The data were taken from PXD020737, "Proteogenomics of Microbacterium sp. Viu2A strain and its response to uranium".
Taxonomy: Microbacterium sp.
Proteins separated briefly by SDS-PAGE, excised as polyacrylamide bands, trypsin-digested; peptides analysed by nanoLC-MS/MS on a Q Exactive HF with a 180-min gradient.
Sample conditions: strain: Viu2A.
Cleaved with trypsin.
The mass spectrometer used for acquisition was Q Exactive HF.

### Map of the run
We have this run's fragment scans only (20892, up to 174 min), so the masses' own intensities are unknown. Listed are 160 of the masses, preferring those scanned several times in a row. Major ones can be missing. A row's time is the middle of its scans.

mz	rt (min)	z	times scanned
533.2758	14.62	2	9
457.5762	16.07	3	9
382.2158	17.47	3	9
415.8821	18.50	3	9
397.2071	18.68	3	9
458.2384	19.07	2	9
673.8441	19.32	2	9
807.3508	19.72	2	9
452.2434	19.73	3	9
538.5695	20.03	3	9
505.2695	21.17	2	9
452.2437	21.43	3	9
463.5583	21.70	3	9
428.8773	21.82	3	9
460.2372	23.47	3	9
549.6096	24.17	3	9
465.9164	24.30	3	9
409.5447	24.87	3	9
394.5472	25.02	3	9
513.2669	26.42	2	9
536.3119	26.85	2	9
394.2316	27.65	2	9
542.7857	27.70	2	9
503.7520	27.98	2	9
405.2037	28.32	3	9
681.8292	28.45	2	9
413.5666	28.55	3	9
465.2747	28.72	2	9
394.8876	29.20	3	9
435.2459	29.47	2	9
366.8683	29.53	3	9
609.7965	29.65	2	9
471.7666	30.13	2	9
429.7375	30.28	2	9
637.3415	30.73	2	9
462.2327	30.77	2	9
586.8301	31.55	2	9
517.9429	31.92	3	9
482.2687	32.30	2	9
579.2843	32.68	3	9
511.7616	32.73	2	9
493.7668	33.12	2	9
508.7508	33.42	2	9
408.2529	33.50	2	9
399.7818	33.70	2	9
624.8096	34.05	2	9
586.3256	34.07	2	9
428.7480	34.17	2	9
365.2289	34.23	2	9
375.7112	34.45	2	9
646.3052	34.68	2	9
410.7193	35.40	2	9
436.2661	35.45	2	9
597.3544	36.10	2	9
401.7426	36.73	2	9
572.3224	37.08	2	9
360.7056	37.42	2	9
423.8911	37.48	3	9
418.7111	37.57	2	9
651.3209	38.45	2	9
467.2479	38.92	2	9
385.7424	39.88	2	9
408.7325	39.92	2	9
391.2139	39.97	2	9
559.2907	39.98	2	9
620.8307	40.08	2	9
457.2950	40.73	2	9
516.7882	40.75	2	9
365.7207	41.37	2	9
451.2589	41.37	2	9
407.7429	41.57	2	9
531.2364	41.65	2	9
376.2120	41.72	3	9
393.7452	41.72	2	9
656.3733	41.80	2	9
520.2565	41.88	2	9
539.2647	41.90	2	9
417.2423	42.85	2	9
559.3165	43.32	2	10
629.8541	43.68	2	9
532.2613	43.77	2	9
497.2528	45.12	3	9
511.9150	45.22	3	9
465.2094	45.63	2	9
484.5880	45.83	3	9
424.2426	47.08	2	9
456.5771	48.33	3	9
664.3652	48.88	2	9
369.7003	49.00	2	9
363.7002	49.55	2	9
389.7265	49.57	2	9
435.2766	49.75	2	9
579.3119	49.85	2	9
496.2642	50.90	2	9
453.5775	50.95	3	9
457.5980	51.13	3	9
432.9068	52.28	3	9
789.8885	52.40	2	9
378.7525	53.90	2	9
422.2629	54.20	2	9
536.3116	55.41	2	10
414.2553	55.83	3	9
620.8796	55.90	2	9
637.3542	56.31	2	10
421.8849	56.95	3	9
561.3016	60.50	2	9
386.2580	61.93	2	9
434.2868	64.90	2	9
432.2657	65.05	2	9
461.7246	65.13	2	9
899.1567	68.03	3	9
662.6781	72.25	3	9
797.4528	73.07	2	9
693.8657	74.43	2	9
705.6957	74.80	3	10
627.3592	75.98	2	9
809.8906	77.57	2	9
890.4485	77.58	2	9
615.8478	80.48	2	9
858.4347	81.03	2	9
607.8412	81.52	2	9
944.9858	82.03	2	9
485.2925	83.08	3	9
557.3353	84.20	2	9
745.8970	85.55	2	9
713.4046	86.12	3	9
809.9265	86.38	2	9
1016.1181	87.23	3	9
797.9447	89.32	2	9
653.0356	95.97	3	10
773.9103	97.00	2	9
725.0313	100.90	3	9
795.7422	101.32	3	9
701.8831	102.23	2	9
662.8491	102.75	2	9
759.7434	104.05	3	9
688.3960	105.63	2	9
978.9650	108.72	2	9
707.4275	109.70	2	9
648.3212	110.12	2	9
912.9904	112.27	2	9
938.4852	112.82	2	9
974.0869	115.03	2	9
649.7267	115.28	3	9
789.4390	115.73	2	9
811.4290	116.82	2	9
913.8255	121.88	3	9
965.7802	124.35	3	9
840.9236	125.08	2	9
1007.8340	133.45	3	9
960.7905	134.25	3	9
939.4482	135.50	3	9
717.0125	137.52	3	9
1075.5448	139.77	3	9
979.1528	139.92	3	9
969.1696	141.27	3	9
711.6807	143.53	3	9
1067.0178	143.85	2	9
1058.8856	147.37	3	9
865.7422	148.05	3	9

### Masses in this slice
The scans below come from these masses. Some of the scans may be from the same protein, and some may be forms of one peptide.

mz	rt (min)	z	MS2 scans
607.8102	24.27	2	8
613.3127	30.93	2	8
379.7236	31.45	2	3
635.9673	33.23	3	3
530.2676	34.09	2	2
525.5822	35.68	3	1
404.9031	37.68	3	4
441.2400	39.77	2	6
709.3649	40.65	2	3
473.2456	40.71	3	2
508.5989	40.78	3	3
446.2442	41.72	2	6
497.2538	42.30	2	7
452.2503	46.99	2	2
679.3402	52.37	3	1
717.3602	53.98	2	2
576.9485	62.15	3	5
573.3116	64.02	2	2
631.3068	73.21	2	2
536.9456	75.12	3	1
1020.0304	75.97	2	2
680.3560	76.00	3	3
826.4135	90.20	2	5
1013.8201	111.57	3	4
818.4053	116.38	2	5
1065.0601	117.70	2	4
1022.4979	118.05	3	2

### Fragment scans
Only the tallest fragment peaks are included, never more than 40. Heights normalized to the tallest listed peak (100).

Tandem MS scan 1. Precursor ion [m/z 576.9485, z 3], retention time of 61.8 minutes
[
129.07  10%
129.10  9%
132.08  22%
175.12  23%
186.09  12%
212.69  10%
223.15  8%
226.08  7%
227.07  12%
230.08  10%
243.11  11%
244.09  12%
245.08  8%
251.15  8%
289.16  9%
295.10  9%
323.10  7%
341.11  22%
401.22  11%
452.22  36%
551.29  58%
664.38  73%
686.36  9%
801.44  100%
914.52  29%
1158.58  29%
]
Fragment assignments: 175.12: y1 | 289.16: y2 | 452.22: y3 | 551.29: y4 | 664.38: y5 | 801.44: y6 | 401.22: y6^2 | 914.52: y7 | 1158.58: y9 | 686.36: y12^2 | 243.11: b3 | 226.08: b3-NH3 | 341.11: b4-NH3 | 186.09: int(GQ) | 223.15: int(IH-CO) | 227.07: int(DE-H2O) | 230.08: int(DGG) | 244.09: int(QD) | 245.08: int(DE) | 251.15: int(IH)
Rank 1: GGQDGGVDEIHLVYNR, 99%
From: F0F1 ATP synthase subunit gamma (NMQ05_10725, A0ACD4B256, Microbacterium maritypicum)

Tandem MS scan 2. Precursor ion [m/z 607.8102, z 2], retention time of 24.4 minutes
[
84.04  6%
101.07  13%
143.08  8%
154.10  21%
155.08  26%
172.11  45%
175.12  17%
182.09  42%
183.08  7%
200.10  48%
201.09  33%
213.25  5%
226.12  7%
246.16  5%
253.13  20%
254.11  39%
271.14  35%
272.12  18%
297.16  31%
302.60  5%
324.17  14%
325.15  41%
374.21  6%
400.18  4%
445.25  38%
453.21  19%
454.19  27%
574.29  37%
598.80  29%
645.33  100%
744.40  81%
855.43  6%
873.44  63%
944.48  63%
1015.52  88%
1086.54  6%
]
Fragment assignments: 175.12: y1 | 246.16: y2 | 374.21: y3 | 445.25: y4 | 574.29: y5 | 645.33: y6 | 744.40: y7 | 873.44: y8 | 944.48: y9 | 1015.52: y10 | 1086.54: y11 | 200.10: b2 | 271.14: b3 | 855.43: y8-H2O | 182.09: b2-H2O | 183.08: b2-NH3 | 253.13: b3-H2O | 254.11: b3-NH3 | 324.17: b4-H2O | 325.15: b4-NH3 | 453.21: b5-H2O | 454.19: b5-NH3 | 101.07: a1 | 172.11: a2 | 598.80: parent-H2O^2 | 143.08: int(AA) | 201.09: int(AE) | 272.12: int(AAE) | 400.18: int(AEAQ) | 84.04: imm(E-H2O)
Rank 1: QAAAEVAEAQAR, 99%
From: Cell division initiation protein (MLI01_26730, A0A4Y4B7L8, Microbacterium maritypicum)

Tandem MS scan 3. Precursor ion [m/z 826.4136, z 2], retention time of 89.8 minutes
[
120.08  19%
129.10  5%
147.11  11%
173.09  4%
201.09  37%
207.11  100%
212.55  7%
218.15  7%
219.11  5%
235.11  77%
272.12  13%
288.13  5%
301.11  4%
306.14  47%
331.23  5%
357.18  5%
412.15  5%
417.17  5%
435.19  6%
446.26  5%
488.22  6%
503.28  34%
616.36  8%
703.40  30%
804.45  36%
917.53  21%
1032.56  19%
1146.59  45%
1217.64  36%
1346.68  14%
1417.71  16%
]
Fragment assignments: 147.11: y1 | 218.15: y2 | 331.23: y3 | 446.26: y4 | 503.28: y5 | 616.36: y6 | 703.40: y7 | 804.45: y8 | 917.53: y9 | 1032.56: y10 | 1146.59: y11 | 1217.64: y12 | 1346.68: y13 | 1417.71: y14 | 235.11: b2 | 306.14: b3 | 435.19: b4 | 129.10: y1-H2O | 288.13: b3-H2O | 417.17: b4-H2O | 488.22: b5-H2O | 207.11: a2 | 173.09: int(AE-CO) | 201.09: int(AE) | 219.11: int(FA) | 272.12: int(AEA) | 301.11: int(AND) | 357.18: int(GDLA) | 120.08: imm(F)
Rank 1: SFAEANDLTSIGDLAK, 99%
From: ABC transporter substrate-binding protein (PWF71_00540, A0AAJ5VBG1, Microbacterium maritypicum)

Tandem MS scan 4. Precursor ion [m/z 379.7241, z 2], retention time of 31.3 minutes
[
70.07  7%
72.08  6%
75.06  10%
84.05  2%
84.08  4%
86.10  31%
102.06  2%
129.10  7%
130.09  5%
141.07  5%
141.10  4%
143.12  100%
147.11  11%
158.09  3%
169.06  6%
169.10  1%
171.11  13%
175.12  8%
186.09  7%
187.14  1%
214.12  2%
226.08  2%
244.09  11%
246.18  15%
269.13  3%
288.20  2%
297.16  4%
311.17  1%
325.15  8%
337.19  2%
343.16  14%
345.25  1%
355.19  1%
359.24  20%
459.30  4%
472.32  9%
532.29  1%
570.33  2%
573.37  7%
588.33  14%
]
Fragment assignments: 147.11: y1 | 246.18: y2 | 345.25: y3 | 459.30: y4 | 588.33: y5 | 171.11: b2 | 129.10: y1-H2O | 130.09: y1-NH3 | 570.33: y5-H2O | 143.12: a2 | 214.12: int(NV) | 226.08: int(EN-H2O) | 244.09: int(EN) | 325.15: int(ENV-H2O) | 343.16: int(ENV) | 72.08: imm(V) | 84.05: imm(E-H2O) | 84.08: imm(K-NH3) | 86.10: imm(L/I) | 102.06: imm(E)
Rank 1: GIENVVK, 99%
From: 50S ribosomal protein L28 (rpmB, A0ACD4B566, Microbacterium maritypicum)

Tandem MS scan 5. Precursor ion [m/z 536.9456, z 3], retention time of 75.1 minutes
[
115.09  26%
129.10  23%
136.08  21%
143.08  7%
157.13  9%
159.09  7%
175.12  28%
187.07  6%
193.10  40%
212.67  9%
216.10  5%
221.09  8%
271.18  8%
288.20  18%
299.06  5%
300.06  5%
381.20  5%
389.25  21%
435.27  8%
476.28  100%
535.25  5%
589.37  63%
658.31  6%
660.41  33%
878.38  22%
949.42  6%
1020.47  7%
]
Fragment assignments: 175.12: y1 | 288.20: y2 | 389.25: y3 | 476.28: y4 | 589.37: y5 | 660.41: y6 | 221.09: b2 | 535.25: b5 | 878.38: b8 | 949.42: b9 | 1020.47: b10 | 271.18: y2-NH3 | 193.10: a2 | 115.09: int(AA-CO) | 143.08: int(AA) | 187.07: int(DA) | 136.08: imm(Y)
Rank 1: GYDKAEVDAALSTLR, 99%
From: Cell division initiation protein (MLI01_26730, A0A4Y4B7L8, Microbacterium maritypicum)

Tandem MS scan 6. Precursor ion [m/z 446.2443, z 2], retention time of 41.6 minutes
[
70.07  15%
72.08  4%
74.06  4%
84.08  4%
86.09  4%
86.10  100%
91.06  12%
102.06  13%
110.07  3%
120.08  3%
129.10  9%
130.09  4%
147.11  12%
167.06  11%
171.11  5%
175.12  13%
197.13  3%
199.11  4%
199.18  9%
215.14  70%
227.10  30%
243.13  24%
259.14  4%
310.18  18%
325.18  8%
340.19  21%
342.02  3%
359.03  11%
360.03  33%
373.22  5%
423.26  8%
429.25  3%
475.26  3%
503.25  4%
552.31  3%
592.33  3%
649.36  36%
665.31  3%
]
Fragment assignments: 147.11: y1 | 310.18: y2 | 423.26: y3 | 552.31: y4 | 649.36: y5 | 325.18: y5^2 | 243.13: b2 | 340.19: b3 | 129.10: y1-H2O | 130.09: y1-NH3 | 215.14: a2 | 199.11: int(EP-CO) | 227.10: int(EP) | 70.07: imm(P) | 84.08: imm(K-NH3) | 86.10: imm(L/I) | 102.06: imm(E)
Rank 1: LEPEIYK, 99%
From: ABC transporter family substrate-binding protein (F6W70_09620, A0AAD4A024, Microbacterium maritypicum)

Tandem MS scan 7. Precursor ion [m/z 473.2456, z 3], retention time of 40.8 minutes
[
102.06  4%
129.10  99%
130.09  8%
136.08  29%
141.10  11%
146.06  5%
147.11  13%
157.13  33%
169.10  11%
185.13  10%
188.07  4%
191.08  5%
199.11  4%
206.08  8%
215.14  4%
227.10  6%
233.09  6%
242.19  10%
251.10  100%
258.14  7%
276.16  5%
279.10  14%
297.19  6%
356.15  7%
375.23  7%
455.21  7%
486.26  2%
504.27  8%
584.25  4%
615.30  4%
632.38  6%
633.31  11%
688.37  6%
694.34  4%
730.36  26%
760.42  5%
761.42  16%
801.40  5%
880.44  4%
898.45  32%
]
Fragment assignments: 147.11: y1 | 276.16: y2 | 375.23: y3 | 504.27: y4 | 633.31: y5 | 730.36: y6 | 801.40: y7 | 898.45: y8 | 279.10: b2 | 688.37: b6 | 129.10: y1-H2O | 130.09: y1-NH3 | 258.14: y2-H2O | 486.26: y4-H2O | 615.30: y5-H2O | 880.44: y8-H2O | 251.10: a2 | 141.10: int(PA-CO) | 169.10: int(PA) | 199.11: int(PE-CO) | 227.10: int(PE) | 242.19: int(LK) | 297.19: int(KPA) | 356.15: int(PEE) | 455.21: int(PEEV) | 584.25: int(PEEVE) | 102.06: imm(E) | 136.08: imm(Y)
Rank 1: DYLKPAPEEVEK, 99%
From: Extracellular solute-binding protein (PWF71_13310, A0AAJ5V9D1, Microbacterium maritypicum)

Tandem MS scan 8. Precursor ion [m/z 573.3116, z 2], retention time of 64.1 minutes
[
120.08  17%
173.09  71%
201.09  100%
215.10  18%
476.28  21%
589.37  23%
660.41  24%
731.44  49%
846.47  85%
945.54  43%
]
Against scan 5, the neutral mass is about 463.21 Da lighter. Recurring here: that scan's y4, y5 and y6.
Fragment assignments: 476.28: y4 | 589.37: y5 | 660.41: y6 | 731.44: y7 | 846.47: y8 | 945.54: y9 | 201.09: b2 | 173.09: a2 | 215.10: int(VD)
Rank 1: AEVDAALSTLR, 99%
From: Cell division initiation protein (MLI01_26730, A0A4Y4B7L8, Microbacterium maritypicum)

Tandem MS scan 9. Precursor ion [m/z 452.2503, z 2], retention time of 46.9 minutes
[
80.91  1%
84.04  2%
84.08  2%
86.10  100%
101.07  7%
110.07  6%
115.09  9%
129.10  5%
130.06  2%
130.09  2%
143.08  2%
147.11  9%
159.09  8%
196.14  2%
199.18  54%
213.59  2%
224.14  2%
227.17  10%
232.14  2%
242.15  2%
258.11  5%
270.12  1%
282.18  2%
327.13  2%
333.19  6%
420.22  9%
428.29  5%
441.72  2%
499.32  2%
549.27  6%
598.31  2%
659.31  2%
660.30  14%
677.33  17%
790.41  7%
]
Fragment assignments: 147.11: y1 | 333.19: y2 | 420.22: y3 | 549.27: y4 | 677.33: y5 | 790.41: y6 | 227.17: b2 | 129.10: y1-H2O | 130.09: y1-NH3 | 659.31: y5-H2O | 660.30: y5-NH3 | 199.18: a2 | 242.15: int(LQ) | 258.11: int(QE) | 84.04: imm(E-H2O) | 84.08: imm(K-NH3) | 86.10: imm(L/I) | 101.07: imm(Q) | 159.09: imm(W)
Rank 1: LLQESWK, 99%
From: Extracellular solute-binding protein (PWF71_13310, A0AAJ5V9D1, Microbacterium maritypicum)

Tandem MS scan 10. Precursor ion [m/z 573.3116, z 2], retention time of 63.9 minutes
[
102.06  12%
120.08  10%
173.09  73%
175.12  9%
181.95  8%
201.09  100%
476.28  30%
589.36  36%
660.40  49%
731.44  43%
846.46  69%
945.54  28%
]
The same precursor as scan 8 and at about the same time. Shared peaks include that scan's b2, y4, y5, y6, y7, y8 and y9.
Fragment assignments: 175.12: y1 | 476.28: y4 | 589.36: y5 | 660.40: y6 | 731.44: y7 | 846.46: y8 | 945.54: y9 | 201.09: b2 | 173.09: a2 | 102.06: imm(E)
Rank 1: AEVDAALSTLR, 99%
From: Cell division initiation protein (MLI01_26730, A0A4Y4B7L8, Microbacterium maritypicum)

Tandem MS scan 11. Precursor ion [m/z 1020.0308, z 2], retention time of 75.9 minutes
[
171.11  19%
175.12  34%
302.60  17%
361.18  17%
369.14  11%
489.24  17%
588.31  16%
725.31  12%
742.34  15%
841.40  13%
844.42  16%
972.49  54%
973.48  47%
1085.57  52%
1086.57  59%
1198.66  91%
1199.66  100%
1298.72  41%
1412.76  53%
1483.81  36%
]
Fragment assignments: 175.12: y1 | 361.18: y3 | 489.24: y4 | 588.31: y5 | 844.42: y8 | 972.49: y9 | 1085.57: y10 | 1198.66: y11 | 171.11: b2 | 742.34: b7 | 841.40: b8 | 725.31: b7-NH3 | 1086.57: y10 13C | 1199.66: y11 13C
Rank 1: VAEEQANVLIQNAAVQADR, 99%
From: Cell division initiation protein (MLI01_26730, A0A4Y4B7L8, Microbacterium maritypicum)

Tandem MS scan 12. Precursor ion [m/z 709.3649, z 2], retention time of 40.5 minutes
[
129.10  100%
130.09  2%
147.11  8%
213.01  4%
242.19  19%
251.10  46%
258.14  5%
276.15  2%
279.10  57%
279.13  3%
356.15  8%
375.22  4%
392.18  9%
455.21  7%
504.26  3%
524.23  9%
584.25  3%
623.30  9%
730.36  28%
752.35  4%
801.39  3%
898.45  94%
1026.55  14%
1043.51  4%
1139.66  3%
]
Same neutral mass as scan 7, at another charge and at about the same time. The peaks in common include scan 7's b2, y1, y2, y3, y4, y6, y7 and y8.
Fragment assignments: 147.11: y1 | 276.15: y2 | 375.22: y3 | 504.26: y4 | 730.36: y6 | 801.39: y7 | 898.45: y8 | 1026.55: y9 | 279.10: b2 | 392.18: b3 | 1043.51: b9 | 129.10: y1-H2O | 130.09: y1-NH3 | 258.14: y2-H2O | 251.10: a2 | 242.19: int(LK) | 356.15: int(PEE) | 455.21: int(PEEV) | 584.25: int(PEEVE) | 623.30: int(PAPEEV)
Rank 1: DYLKPAPEEVEK, 99%
From: Extracellular solute-binding protein (PWF71_13310, A0AAJ5V9D1, Microbacterium maritypicum)

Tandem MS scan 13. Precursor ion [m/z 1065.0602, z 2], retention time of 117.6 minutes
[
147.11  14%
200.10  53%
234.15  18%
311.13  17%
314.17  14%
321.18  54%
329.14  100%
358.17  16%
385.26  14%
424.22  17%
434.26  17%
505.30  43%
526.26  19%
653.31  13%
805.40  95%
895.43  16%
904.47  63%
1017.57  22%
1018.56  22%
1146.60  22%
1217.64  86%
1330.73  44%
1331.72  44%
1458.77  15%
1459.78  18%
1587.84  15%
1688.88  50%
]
Fragment assignments: 147.11: y1 | 234.15: y2 | 321.18: y3 | 434.26: y4 | 505.30: y5 | 805.40: y9 | 904.47: y10 | 1017.57: y11 | 1146.60: y12 | 1217.64: y13 | 1330.73: y14 | 1458.77: y15 | 200.10: b2 | 329.14: b3 | 311.13: b3-H2O | 424.22: b4-H2O | 526.26: b5-NH3 | 314.17: int(AEI) | 358.17: int(TQQ) | 1018.56: y11 13C | 1331.72: y14 13C | 1459.78: y15 13C
Rank 1: QAEITQQIAEIVGGADALSSK, 99%
From: F0F1 ATP synthase subunit gamma (NMQ05_10725, A0ACD4B256, Microbacterium maritypicum)

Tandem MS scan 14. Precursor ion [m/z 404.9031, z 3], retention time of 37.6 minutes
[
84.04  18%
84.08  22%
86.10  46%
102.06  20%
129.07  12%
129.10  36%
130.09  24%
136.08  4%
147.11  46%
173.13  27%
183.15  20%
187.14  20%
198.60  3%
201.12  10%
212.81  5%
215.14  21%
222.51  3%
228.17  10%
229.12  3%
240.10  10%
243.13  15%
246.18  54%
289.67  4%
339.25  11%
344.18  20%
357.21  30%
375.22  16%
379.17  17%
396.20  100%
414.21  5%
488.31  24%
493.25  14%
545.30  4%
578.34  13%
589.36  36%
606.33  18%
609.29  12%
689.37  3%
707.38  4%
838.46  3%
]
Fragment assignments: 147.11: y1 | 246.18: y2 | 375.22: y3 | 488.31: y4 | 589.36: y5 | 414.21: b3 | 129.10: y1-H2O | 130.09: y1-NH3 | 228.17: y2-H2O | 357.21: y3-H2O | 240.10: b2-H2O | 396.20: b3-H2O | 198.60: b3-H2O^2 | 493.25: b4-H2O | 606.33: b5-H2O | 707.38: b6-H2O | 102.06: a1 | 187.14: int(IT-CO) | 201.12: int(EV-CO) | 215.14: int(IT) | 229.12: int(EV) | 243.13: int(LE) | 344.18: int(TLE) | 84.04: imm(E-H2O) | 84.08: imm(K-NH3) | 86.10: imm(L/I)
Rank 1: EQRPITLEVK, 99%
From: ABC transporter ATP-binding protein (NMQ05_07825, A0ACD4BAC0, Microbacterium maritypicum)

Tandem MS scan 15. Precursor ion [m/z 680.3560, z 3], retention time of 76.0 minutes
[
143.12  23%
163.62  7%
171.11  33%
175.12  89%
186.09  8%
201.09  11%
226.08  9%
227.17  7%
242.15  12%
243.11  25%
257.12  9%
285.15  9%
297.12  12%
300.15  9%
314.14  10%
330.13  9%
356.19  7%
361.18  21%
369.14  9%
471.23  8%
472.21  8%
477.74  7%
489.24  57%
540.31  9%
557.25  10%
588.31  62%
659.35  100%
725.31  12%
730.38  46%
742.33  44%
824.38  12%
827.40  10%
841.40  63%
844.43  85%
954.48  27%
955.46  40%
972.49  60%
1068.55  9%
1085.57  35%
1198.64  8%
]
The same neutral mass as scan 11, at another charge and at about the same time. Shared peaks include scan 11's y1, y3, y4, y5, y8, y9, y10 and y11.
Fragment assignments: 175.12: y1 | 361.18: y3 | 489.24: y4 | 588.31: y5 | 659.35: y6 | 730.38: y7 | 844.43: y8 | 972.49: y9 | 1085.57: y10 | 1198.64: y11 | 171.11: b2 | 300.15: b3 | 557.25: b5 | 841.40: b8 | 954.48: b9 | 471.23: y4-H2O | 472.21: y4-NH3 | 827.40: y8-NH3 | 955.46: y9-NH3 | 477.74: y9-H2O^2 | 725.31: b7-NH3 | 824.38: b8-NH3 | 143.12: a2 | 186.09: int(AN) | 201.09: int(AE) | 227.17: int(LI) | 242.15: int(IQ) | 243.11: int(QN) | 257.12: int(NAA) | 285.15: int(ANV) | 314.14: int(QAN) | 330.13: int(AEE) | 356.19: int(IQN)
Rank 1: VAEEQANVLIQNAAVQADR, 99%
From: Cell division initiation protein (MLI01_26730, A0A4Y4B7L8, Microbacterium maritypicum)

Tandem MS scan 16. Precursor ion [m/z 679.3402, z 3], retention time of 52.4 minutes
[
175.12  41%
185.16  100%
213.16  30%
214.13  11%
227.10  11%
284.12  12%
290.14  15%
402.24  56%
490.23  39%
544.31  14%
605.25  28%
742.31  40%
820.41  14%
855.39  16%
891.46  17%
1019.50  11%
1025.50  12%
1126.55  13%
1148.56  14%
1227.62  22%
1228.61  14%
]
Fragment assignments: 175.12: y1 | 290.14: y2 | 490.23: y4 | 605.25: y5 | 742.31: y6 | 855.39: y7 | 1025.50: y9 | 1126.55: y10 | 213.16: b2 | 185.16: a2
Rank 1: IVDSVTGHTTAVLHDAEDR, 99%
From: Cell division initiation protein (MLI01_26730, A0A4Y4B7L8, Microbacterium maritypicum)
Probably mixed in: LPEQAFEAAPGTK (2+), giving 402.24: y4 | 544.31: y6 | 891.46: y9 | 1148.56: y11

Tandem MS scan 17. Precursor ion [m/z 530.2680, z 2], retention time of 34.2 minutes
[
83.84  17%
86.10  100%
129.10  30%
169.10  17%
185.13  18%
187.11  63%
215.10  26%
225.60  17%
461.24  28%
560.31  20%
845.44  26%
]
Fragment assignments: 461.24: y5 | 560.31: y6 | 845.44: y9 | 215.10: b2 | 129.10: y1-H2O | 187.11: a2 | 86.10: imm(L/I)
Rank 1: VDGDIVDGAAK, 90%
From: phosphoserine phosphatase (serB, A0AAD3X5N5, Microbacterium maritypicum)

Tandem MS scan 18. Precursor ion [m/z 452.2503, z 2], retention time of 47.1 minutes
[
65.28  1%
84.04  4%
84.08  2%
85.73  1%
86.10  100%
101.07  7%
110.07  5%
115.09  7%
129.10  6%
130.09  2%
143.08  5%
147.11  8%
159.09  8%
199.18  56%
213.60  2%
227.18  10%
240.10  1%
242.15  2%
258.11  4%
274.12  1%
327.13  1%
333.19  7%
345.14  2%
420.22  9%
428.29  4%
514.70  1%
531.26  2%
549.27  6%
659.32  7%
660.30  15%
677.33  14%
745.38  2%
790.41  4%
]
The same precursor as scan 9 and at about the same time. Recurring here: that scan's b2, y1, y2, y3, y4, y5 and y6.
Fragment assignments: 147.11: y1 | 333.19: y2 | 420.22: y3 | 549.27: y4 | 677.33: y5 | 790.41: y6 | 227.18: b2 | 129.10: y1-H2O | 130.09: y1-NH3 | 531.26: y4-H2O | 659.32: y5-H2O | 660.30: y5-NH3 | 199.18: a2 | 240.10: int(QE-H2O) | 242.15: int(LQ) | 258.11: int(QE) | 274.12: int(SW) | 327.13: int(QES-H2O) | 345.14: int(QES) | 84.04: imm(E-H2O) | 84.08: imm(K-NH3) | 86.10: imm(L/I) | 101.07: imm(Q) | 159.09: imm(W)
Rank 1: LLQESWK, 99%
From: Extracellular solute-binding protein (PWF71_13310, A0AAJ5V9D1, Microbacterium maritypicum)

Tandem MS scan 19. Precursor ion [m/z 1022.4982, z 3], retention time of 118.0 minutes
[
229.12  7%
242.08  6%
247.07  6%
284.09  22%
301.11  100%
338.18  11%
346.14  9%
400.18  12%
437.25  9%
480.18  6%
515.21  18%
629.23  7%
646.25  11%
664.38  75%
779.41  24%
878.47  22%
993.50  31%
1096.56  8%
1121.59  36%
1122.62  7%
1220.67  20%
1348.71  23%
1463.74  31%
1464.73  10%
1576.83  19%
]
Fragment assignments: 338.18: y2 | 437.25: y3 | 664.38: y6 | 779.41: y7 | 878.47: y8 | 993.50: y9 | 1121.59: y10 | 1220.67: y11 | 1348.71: y12 | 1463.74: y13 | 1576.83: y14 | 1096.56: y20^2 | 301.11: b3 | 400.18: b4 | 515.21: b5 | 646.25: b6 | 284.09: b3-NH3 | 229.12: int(EV) | 247.07: int(DM) | 346.14: int(VDM)
Rank 1: NGEVDMVETGSQELIDQVKDVDGAVVYR, 99%
From: ABC transporter family substrate-binding protein (F6W70_09620, A0AAD4A024, Microbacterium maritypicum)

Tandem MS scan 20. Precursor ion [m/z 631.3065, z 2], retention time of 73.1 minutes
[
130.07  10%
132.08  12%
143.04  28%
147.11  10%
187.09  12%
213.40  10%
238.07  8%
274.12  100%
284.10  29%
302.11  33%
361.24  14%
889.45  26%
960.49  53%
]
Fragment assignments: 147.11: y1 | 361.24: y3 | 889.45: y8 | 960.49: y9 | 302.11: b2 | 284.10: b2-H2O | 274.12: a2
Rank 1: DWADENGITIK, 90%
From: Extracellular solute-binding protein (PWF71_13310, A0AAJ5V9D1, Microbacterium maritypicum)

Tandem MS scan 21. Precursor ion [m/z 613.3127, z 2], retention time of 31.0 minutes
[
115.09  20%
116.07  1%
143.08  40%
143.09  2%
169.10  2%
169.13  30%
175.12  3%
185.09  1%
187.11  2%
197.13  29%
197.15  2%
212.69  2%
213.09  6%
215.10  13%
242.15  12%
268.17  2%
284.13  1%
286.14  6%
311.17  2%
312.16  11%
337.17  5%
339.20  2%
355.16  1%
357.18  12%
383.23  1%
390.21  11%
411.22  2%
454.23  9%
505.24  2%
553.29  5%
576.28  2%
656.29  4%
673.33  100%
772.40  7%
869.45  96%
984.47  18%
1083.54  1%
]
Fragment assignments: 175.12: y1 | 390.21: y3 | 505.24: y4 | 576.28: y5 | 673.33: y6 | 337.17: y6^2 | 772.40: y7 | 869.45: y8 | 984.47: y9 | 1083.54: y10 | 143.08: b2 | 242.15: b3 | 357.18: b4 | 454.23: b5 | 553.29: b6 | 656.29: y6-NH3 | 115.09: a2 | 169.10: int(PA) | 169.13: int(PV-CO) | 185.09: int(DP-CO) | 187.11: int(VD-CO) | 197.13: int(PV) | 213.09: int(DP) | 215.10: int(VD) | 268.17: int(VPA) | 284.13: int(PAD) | 286.14: int(AVD) | 312.16: int(VDP) | 411.22: int(VDPV)
Rank 1: AAVDPVPADNTR, 99%
From: SDR family NAD(P)-dependent oxidoreductase (F6W70_08195, A0AAD4A0A2, Microbacterium maritypicum)

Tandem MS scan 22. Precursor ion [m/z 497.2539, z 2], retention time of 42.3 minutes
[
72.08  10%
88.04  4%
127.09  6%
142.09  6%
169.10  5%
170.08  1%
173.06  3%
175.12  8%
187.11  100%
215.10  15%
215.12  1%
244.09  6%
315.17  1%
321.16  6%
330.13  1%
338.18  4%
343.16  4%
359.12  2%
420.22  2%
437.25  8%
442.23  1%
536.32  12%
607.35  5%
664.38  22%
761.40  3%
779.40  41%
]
Relative to scan 19, the neutral mass is about 2071.98 Da lighter. Recurring here: scan 19's y2, y3, y6 and y7.
Fragment assignments: 175.12: y1 | 338.18: y2 | 437.25: y3 | 536.32: y4 | 607.35: y5 | 664.38: y6 | 779.40: y7 | 215.10: b2 | 330.13: b3 | 321.16: y2-NH3 | 420.22: y3-NH3 | 761.40: y7-H2O | 88.04: a1 | 187.11: a2 | 173.06: int(DG) | 244.09: int(DGA) | 343.16: int(VDGA) | 72.08: imm(V)
Rank 1: DVDGAVVYR, 99%
From: ABC transporter family substrate-binding protein (F6W70_09620, A0AAD4A024, Microbacterium maritypicum)

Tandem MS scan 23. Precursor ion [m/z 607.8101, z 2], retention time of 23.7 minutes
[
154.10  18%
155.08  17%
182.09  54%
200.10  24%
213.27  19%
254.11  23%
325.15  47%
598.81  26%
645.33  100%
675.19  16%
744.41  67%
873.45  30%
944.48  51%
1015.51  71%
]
The same precursor as scan 2. The peaks in common include that scan's b2, y6, y7, y8, y9 and y10.
Fragment assignments: 645.33: y6 | 744.41: y7 | 873.45: y8 | 944.48: y9 | 1015.51: y10 | 200.10: b2 | 182.09: b2-H2O | 254.11: b3-NH3 | 325.15: b4-NH3 | 598.81: parent-H2O^2
Rank 1: QAAAEVAEAQAR, 90%
From: Cell division initiation protein (MLI01_26730, A0A4Y4B7L8, Microbacterium maritypicum)

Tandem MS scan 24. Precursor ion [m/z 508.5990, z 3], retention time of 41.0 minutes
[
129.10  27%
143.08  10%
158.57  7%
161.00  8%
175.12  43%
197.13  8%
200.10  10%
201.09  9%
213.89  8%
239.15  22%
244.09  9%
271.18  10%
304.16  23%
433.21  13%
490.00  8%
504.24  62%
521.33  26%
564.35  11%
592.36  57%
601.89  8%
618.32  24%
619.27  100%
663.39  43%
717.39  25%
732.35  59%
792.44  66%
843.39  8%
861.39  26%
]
Fragment assignments: 175.12: y1 | 304.16: y2 | 433.21: y3 | 504.24: y4 | 619.27: y5 | 732.35: y6 | 861.39: y7 | 521.33: b5 | 592.36: b6 | 663.39: b7 | 792.44: b8 | 843.39: y7-H2O | 239.15: b2-NH3 | 143.08: int(AA) | 201.09: int(AE)
Rank 1: VRPPAAAELDAEER, 99%
From: Phenylacetate-coenzyme A ligase (MLI01_12730, A0A4Y4B3Q9, Microbacterium maritypicum)

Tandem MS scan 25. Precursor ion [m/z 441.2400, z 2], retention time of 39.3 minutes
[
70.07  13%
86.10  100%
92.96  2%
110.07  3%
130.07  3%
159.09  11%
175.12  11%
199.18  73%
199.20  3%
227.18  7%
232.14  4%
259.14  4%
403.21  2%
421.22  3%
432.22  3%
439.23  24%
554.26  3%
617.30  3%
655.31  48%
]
Fragment assignments: 175.12: y1 | 439.23: y3 | 554.26: y4 | 655.31: y5 | 227.18: b2 | 259.14: y2-NH3 | 421.22: y3-H2O | 199.18: a2 | 86.10: imm(L/I)
Rank 1: LITDYTR, 99%
From: F0F1 ATP synthase subunit gamma (NMQ05_10725, A0ACD4B256, Microbacterium maritypicum)

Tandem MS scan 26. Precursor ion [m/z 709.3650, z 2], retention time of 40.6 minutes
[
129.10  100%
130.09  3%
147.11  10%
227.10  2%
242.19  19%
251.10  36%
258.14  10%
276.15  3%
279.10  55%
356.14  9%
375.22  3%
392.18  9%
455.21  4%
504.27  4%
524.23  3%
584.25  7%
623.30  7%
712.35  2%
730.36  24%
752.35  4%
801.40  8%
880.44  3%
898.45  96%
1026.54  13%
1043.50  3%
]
The same precursor as scan 12 and at about the same time. Recurring here: that scan's y1, y2, y3, y4, y6, y7, y8 and y9.
Fragment assignments: 147.11: y1 | 276.15: y2 | 375.22: y3 | 504.27: y4 | 730.36: y6 | 801.40: y7 | 898.45: y8 | 1026.54: y9 | 279.10: b2 | 392.18: b3 | 1043.50: b9 | 129.10: y1-H2O | 130.09: y1-NH3 | 258.14: y2-H2O | 712.35: y6-H2O | 880.44: y8-H2O | 251.10: a2 | 227.10: int(PE) | 242.19: int(LK) | 356.14: int(PEE) | 455.21: int(PEEV) | 524.23: int(PAPEE) | 584.25: int(PEEVE) | 623.30: int(PAPEEV)
Rank 1: DYLKPAPEEVEK, 99%
From: Extracellular solute-binding protein (PWF71_13310, A0AAJ5V9D1, Microbacterium maritypicum)

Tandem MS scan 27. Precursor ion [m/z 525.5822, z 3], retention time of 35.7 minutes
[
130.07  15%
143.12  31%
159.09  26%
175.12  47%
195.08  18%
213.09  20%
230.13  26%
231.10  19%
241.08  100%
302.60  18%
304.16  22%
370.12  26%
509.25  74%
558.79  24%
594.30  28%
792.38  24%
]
Fragment assignments: 175.12: y1 | 304.16: y2 | 509.25: y8^2 | 558.79: y9^2 | 594.30: y10^2 | 241.08: b2-H2O | 370.12: b3-H2O | 231.10: a2
Rank 1: EEEAVEAVREEER, 90%
From: Cell division initiation protein (MLI01_26730, A0A4Y4B7L8, Microbacterium maritypicum)

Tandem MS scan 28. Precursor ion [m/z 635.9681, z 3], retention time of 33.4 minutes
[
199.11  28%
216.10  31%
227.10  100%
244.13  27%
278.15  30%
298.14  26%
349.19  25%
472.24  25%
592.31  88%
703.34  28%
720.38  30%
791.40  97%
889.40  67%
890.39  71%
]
Fragment assignments: 278.15: y2 | 349.19: y3 | 592.31: y6 | 720.38: y7 | 791.40: y8 | 244.13: b2 | 472.24: b4 | 889.40: b8 | 703.34: y7-NH3 | 227.10: b2-NH3 | 216.10: int(SQ) | 298.14: int(PEA)
Rank 1: DKVESQSDPEAQTAAAMK, 90%
From: ABC transporter family substrate-binding protein (F6W70_09620, A0AAD4A024, Microbacterium maritypicum)

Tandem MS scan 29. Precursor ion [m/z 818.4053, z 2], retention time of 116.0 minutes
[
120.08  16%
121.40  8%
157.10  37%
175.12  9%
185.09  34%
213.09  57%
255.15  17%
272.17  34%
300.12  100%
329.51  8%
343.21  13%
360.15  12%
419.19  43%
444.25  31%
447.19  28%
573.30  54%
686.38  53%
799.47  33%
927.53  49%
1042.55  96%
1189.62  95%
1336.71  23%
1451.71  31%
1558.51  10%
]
Fragment assignments: 175.12: y1 | 272.17: y2 | 343.21: y3 | 444.25: y4 | 573.30: y5 | 686.38: y6 | 799.47: y7 | 927.53: y8 | 1042.55: y9 | 1189.62: y10 | 1336.71: y11 | 1451.71: y12 | 185.09: b2 | 300.12: b3 | 447.19: b4 | 255.15: y2-NH3 | 157.10: a2 | 419.19: a4 | 213.09: int(PD) | 360.15: int(PDF) | 120.08: imm(F)
Rank 1: SPDFFDQLIETAPR, 99%
From: Cell division initiation protein (MLI01_26730, A0A4Y4B7L8, Microbacterium maritypicum)

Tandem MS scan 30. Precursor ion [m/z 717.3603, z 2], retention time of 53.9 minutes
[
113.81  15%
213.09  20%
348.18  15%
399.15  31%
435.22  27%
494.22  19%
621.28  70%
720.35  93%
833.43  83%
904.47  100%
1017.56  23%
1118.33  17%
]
Fragment assignments: 348.18: y4 | 435.22: y5 | 621.28: y7 | 720.35: y8 | 833.43: y9 | 904.47: y10 | 1017.56: y11 | 399.15: b4-H2O
Rank 1: EGETLAIVGESGSGK, 98%
From: ABC transporter ATP-binding protein (NMQ05_07825, A0ACD4BAC0, Microbacterium maritypicum)

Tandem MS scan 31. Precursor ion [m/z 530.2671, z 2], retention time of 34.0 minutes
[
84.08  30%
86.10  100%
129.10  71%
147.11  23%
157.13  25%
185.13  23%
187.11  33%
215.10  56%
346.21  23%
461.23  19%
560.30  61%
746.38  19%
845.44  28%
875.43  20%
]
The same precursor as scan 17 and at about the same time. Recurring here: scan 17's b2, y5, y6 and y9.
Fragment assignments: 147.11: y1 | 346.21: y4 | 461.23: y5 | 560.30: y6 | 845.44: y9 | 215.10: b2 | 129.10: y1-H2O | 187.11: a2 | 84.08: imm(K-NH3) | 86.10: imm(L/I)
Rank 1: VDGDIVDGAAK, 90%
From: phosphoserine phosphatase (serB, A0AAD3X5N5, Microbacterium maritypicum)

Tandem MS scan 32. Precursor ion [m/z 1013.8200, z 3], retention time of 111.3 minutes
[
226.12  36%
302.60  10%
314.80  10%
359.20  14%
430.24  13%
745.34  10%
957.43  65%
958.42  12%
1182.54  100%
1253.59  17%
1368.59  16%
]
Fragment assignments: 359.20: y3 | 430.24: y4 | 745.34: y7 | 957.43: y9 | 1182.54: y11 | 1253.59: y12 | 1368.59: y13 | 226.12: int(PQ)
Rank 1: VSDAEQQVATLTSELVDAPQPDGEEAPSR, 90%
From: Cell division initiation protein (MLI01_26730, A0A4Y4B7L8, Microbacterium maritypicum)

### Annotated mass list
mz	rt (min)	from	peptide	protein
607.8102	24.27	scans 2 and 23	QAAAEVAEAQAR	Cell division initiation protein (A0A4Y4B7L8)
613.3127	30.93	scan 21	AAVDPVPADNTR	SDR family NAD(P)-dependent oxidoreductase (A0AAD4A0A2)
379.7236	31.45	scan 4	GIENVVK	rpmB
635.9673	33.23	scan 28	DKVESQSDPEAQTAAAMK	ABC transporter family substrate-binding protein (A0AAD4A024)
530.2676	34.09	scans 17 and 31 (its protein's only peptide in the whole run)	VDGDIVDGAAK	serB (rests on one peptide)
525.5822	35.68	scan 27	EEEAVEAVREEER	Cell division initiation protein (A0A4Y4B7L8)
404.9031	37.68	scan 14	EQRPITLEVK	ABC transporter ATP-binding protein (A0ACD4BAC0)
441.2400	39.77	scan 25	LITDYTR	F0F1 ATP synthase subunit gamma (A0ACD4B256)
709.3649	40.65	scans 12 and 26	DYLKPAPEEVEK	Extracellular solute-binding protein (A0AAJ5V9D1)
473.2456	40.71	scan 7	DYLKPAPEEVEK	Extracellular solute-binding protein (A0AAJ5V9D1)
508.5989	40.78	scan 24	VRPPAAAELDAEER	Phenylacetate-coenzyme A ligase (A0A4Y4B3Q9)
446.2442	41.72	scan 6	LEPEIYK	ABC transporter family substrate-binding protein (A0AAD4A024)
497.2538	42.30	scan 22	DVDGAVVYR	ABC transporter family substrate-binding protein (A0AAD4A024)
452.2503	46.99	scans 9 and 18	LLQESWK	Extracellular solute-binding protein (A0AAJ5V9D1)
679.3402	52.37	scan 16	IVDSVTGHTTAVLHDAEDR	Cell division initiation protein (A0A4Y4B7L8)
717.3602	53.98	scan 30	EGETLAIVGESGSGK	ABC transporter ATP-binding protein (A0ACD4BAC0)
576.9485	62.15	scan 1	GGQDGGVDEIHLVYNR	F0F1 ATP synthase subunit gamma (A0ACD4B256)
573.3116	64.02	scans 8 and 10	AEVDAALSTLR	Cell division initiation protein (A0A4Y4B7L8)
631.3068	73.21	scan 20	DWADENGITIK	Extracellular solute-binding protein (A0AAJ5V9D1)
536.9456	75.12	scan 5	GYDKAEVDAALSTLR	Cell division initiation protein (A0A4Y4B7L8)
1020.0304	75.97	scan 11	VAEEQANVLIQNAAVQADR	Cell division initiation protein (A0A4Y4B7L8)
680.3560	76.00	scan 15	VAEEQANVLIQNAAVQADR	Cell division initiation protein (A0A4Y4B7L8)
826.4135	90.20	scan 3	SFAEANDLTSIGDLAK	ABC transporter substrate-binding protein (A0AAJ5VBG1)
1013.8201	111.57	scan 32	VSDAEQQVATLTSELVDAPQPDGEEAPSR	Cell division initiation protein (A0A4Y4B7L8)
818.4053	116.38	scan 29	SPDFFDQLIETAPR	Cell division initiation protein (A0A4Y4B7L8)
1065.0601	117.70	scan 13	QAEITQQIAEIVGGADALSSK	F0F1 ATP synthase subunit gamma (A0ACD4B256)
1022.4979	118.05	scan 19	NGEVDMVETGSQELIDQVKDVDGAVVYR	ABC transporter family substrate-binding protein (A0AAD4A024)

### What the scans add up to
- Scans 1, 13 and 25: 3 peptides of F0F1 ATP synthase subunit gamma (NMQ05_10725, A0ACD4B256, Microbacterium maritypicum). These scans cover residues 164-179, 265-271 and 278-298 of its 298 residues.
- Scans 2, 5, 8, 10, 11, 15, 16, 23, 27, 29 and 32: 8 peptides of Cell division initiation protein (MLI01_26730, A0A4Y4B7L8, Microbacterium maritypicum). These scans cover residues 31-44, 56-70, 75-99, 116-144, 153-171 and 368-386 of its 479 residues.
- Scans 6, 19, 22 and 28: 4 peptides of ABC transporter family substrate-binding protein (F6W70_09620, A0AAD4A024, Microbacterium maritypicum). These scans cover residues 275-302 and 499-523 of its 569 residues.
- Scans 7, 9, 12, 18, 20 and 26: 3 peptides of Extracellular solute-binding protein (PWF71_13310, A0AAJ5V9D1, Microbacterium maritypicum). These scans cover residues 58-75 and 114-125 of its 438 residues.
- Scans 14 and 30: 2 peptides of ABC transporter ATP-binding protein (NMQ05_07825, A0ACD4BAC0, Microbacterium maritypicum). These scans cover residues 354-363 and 396-410 of its 642 residues.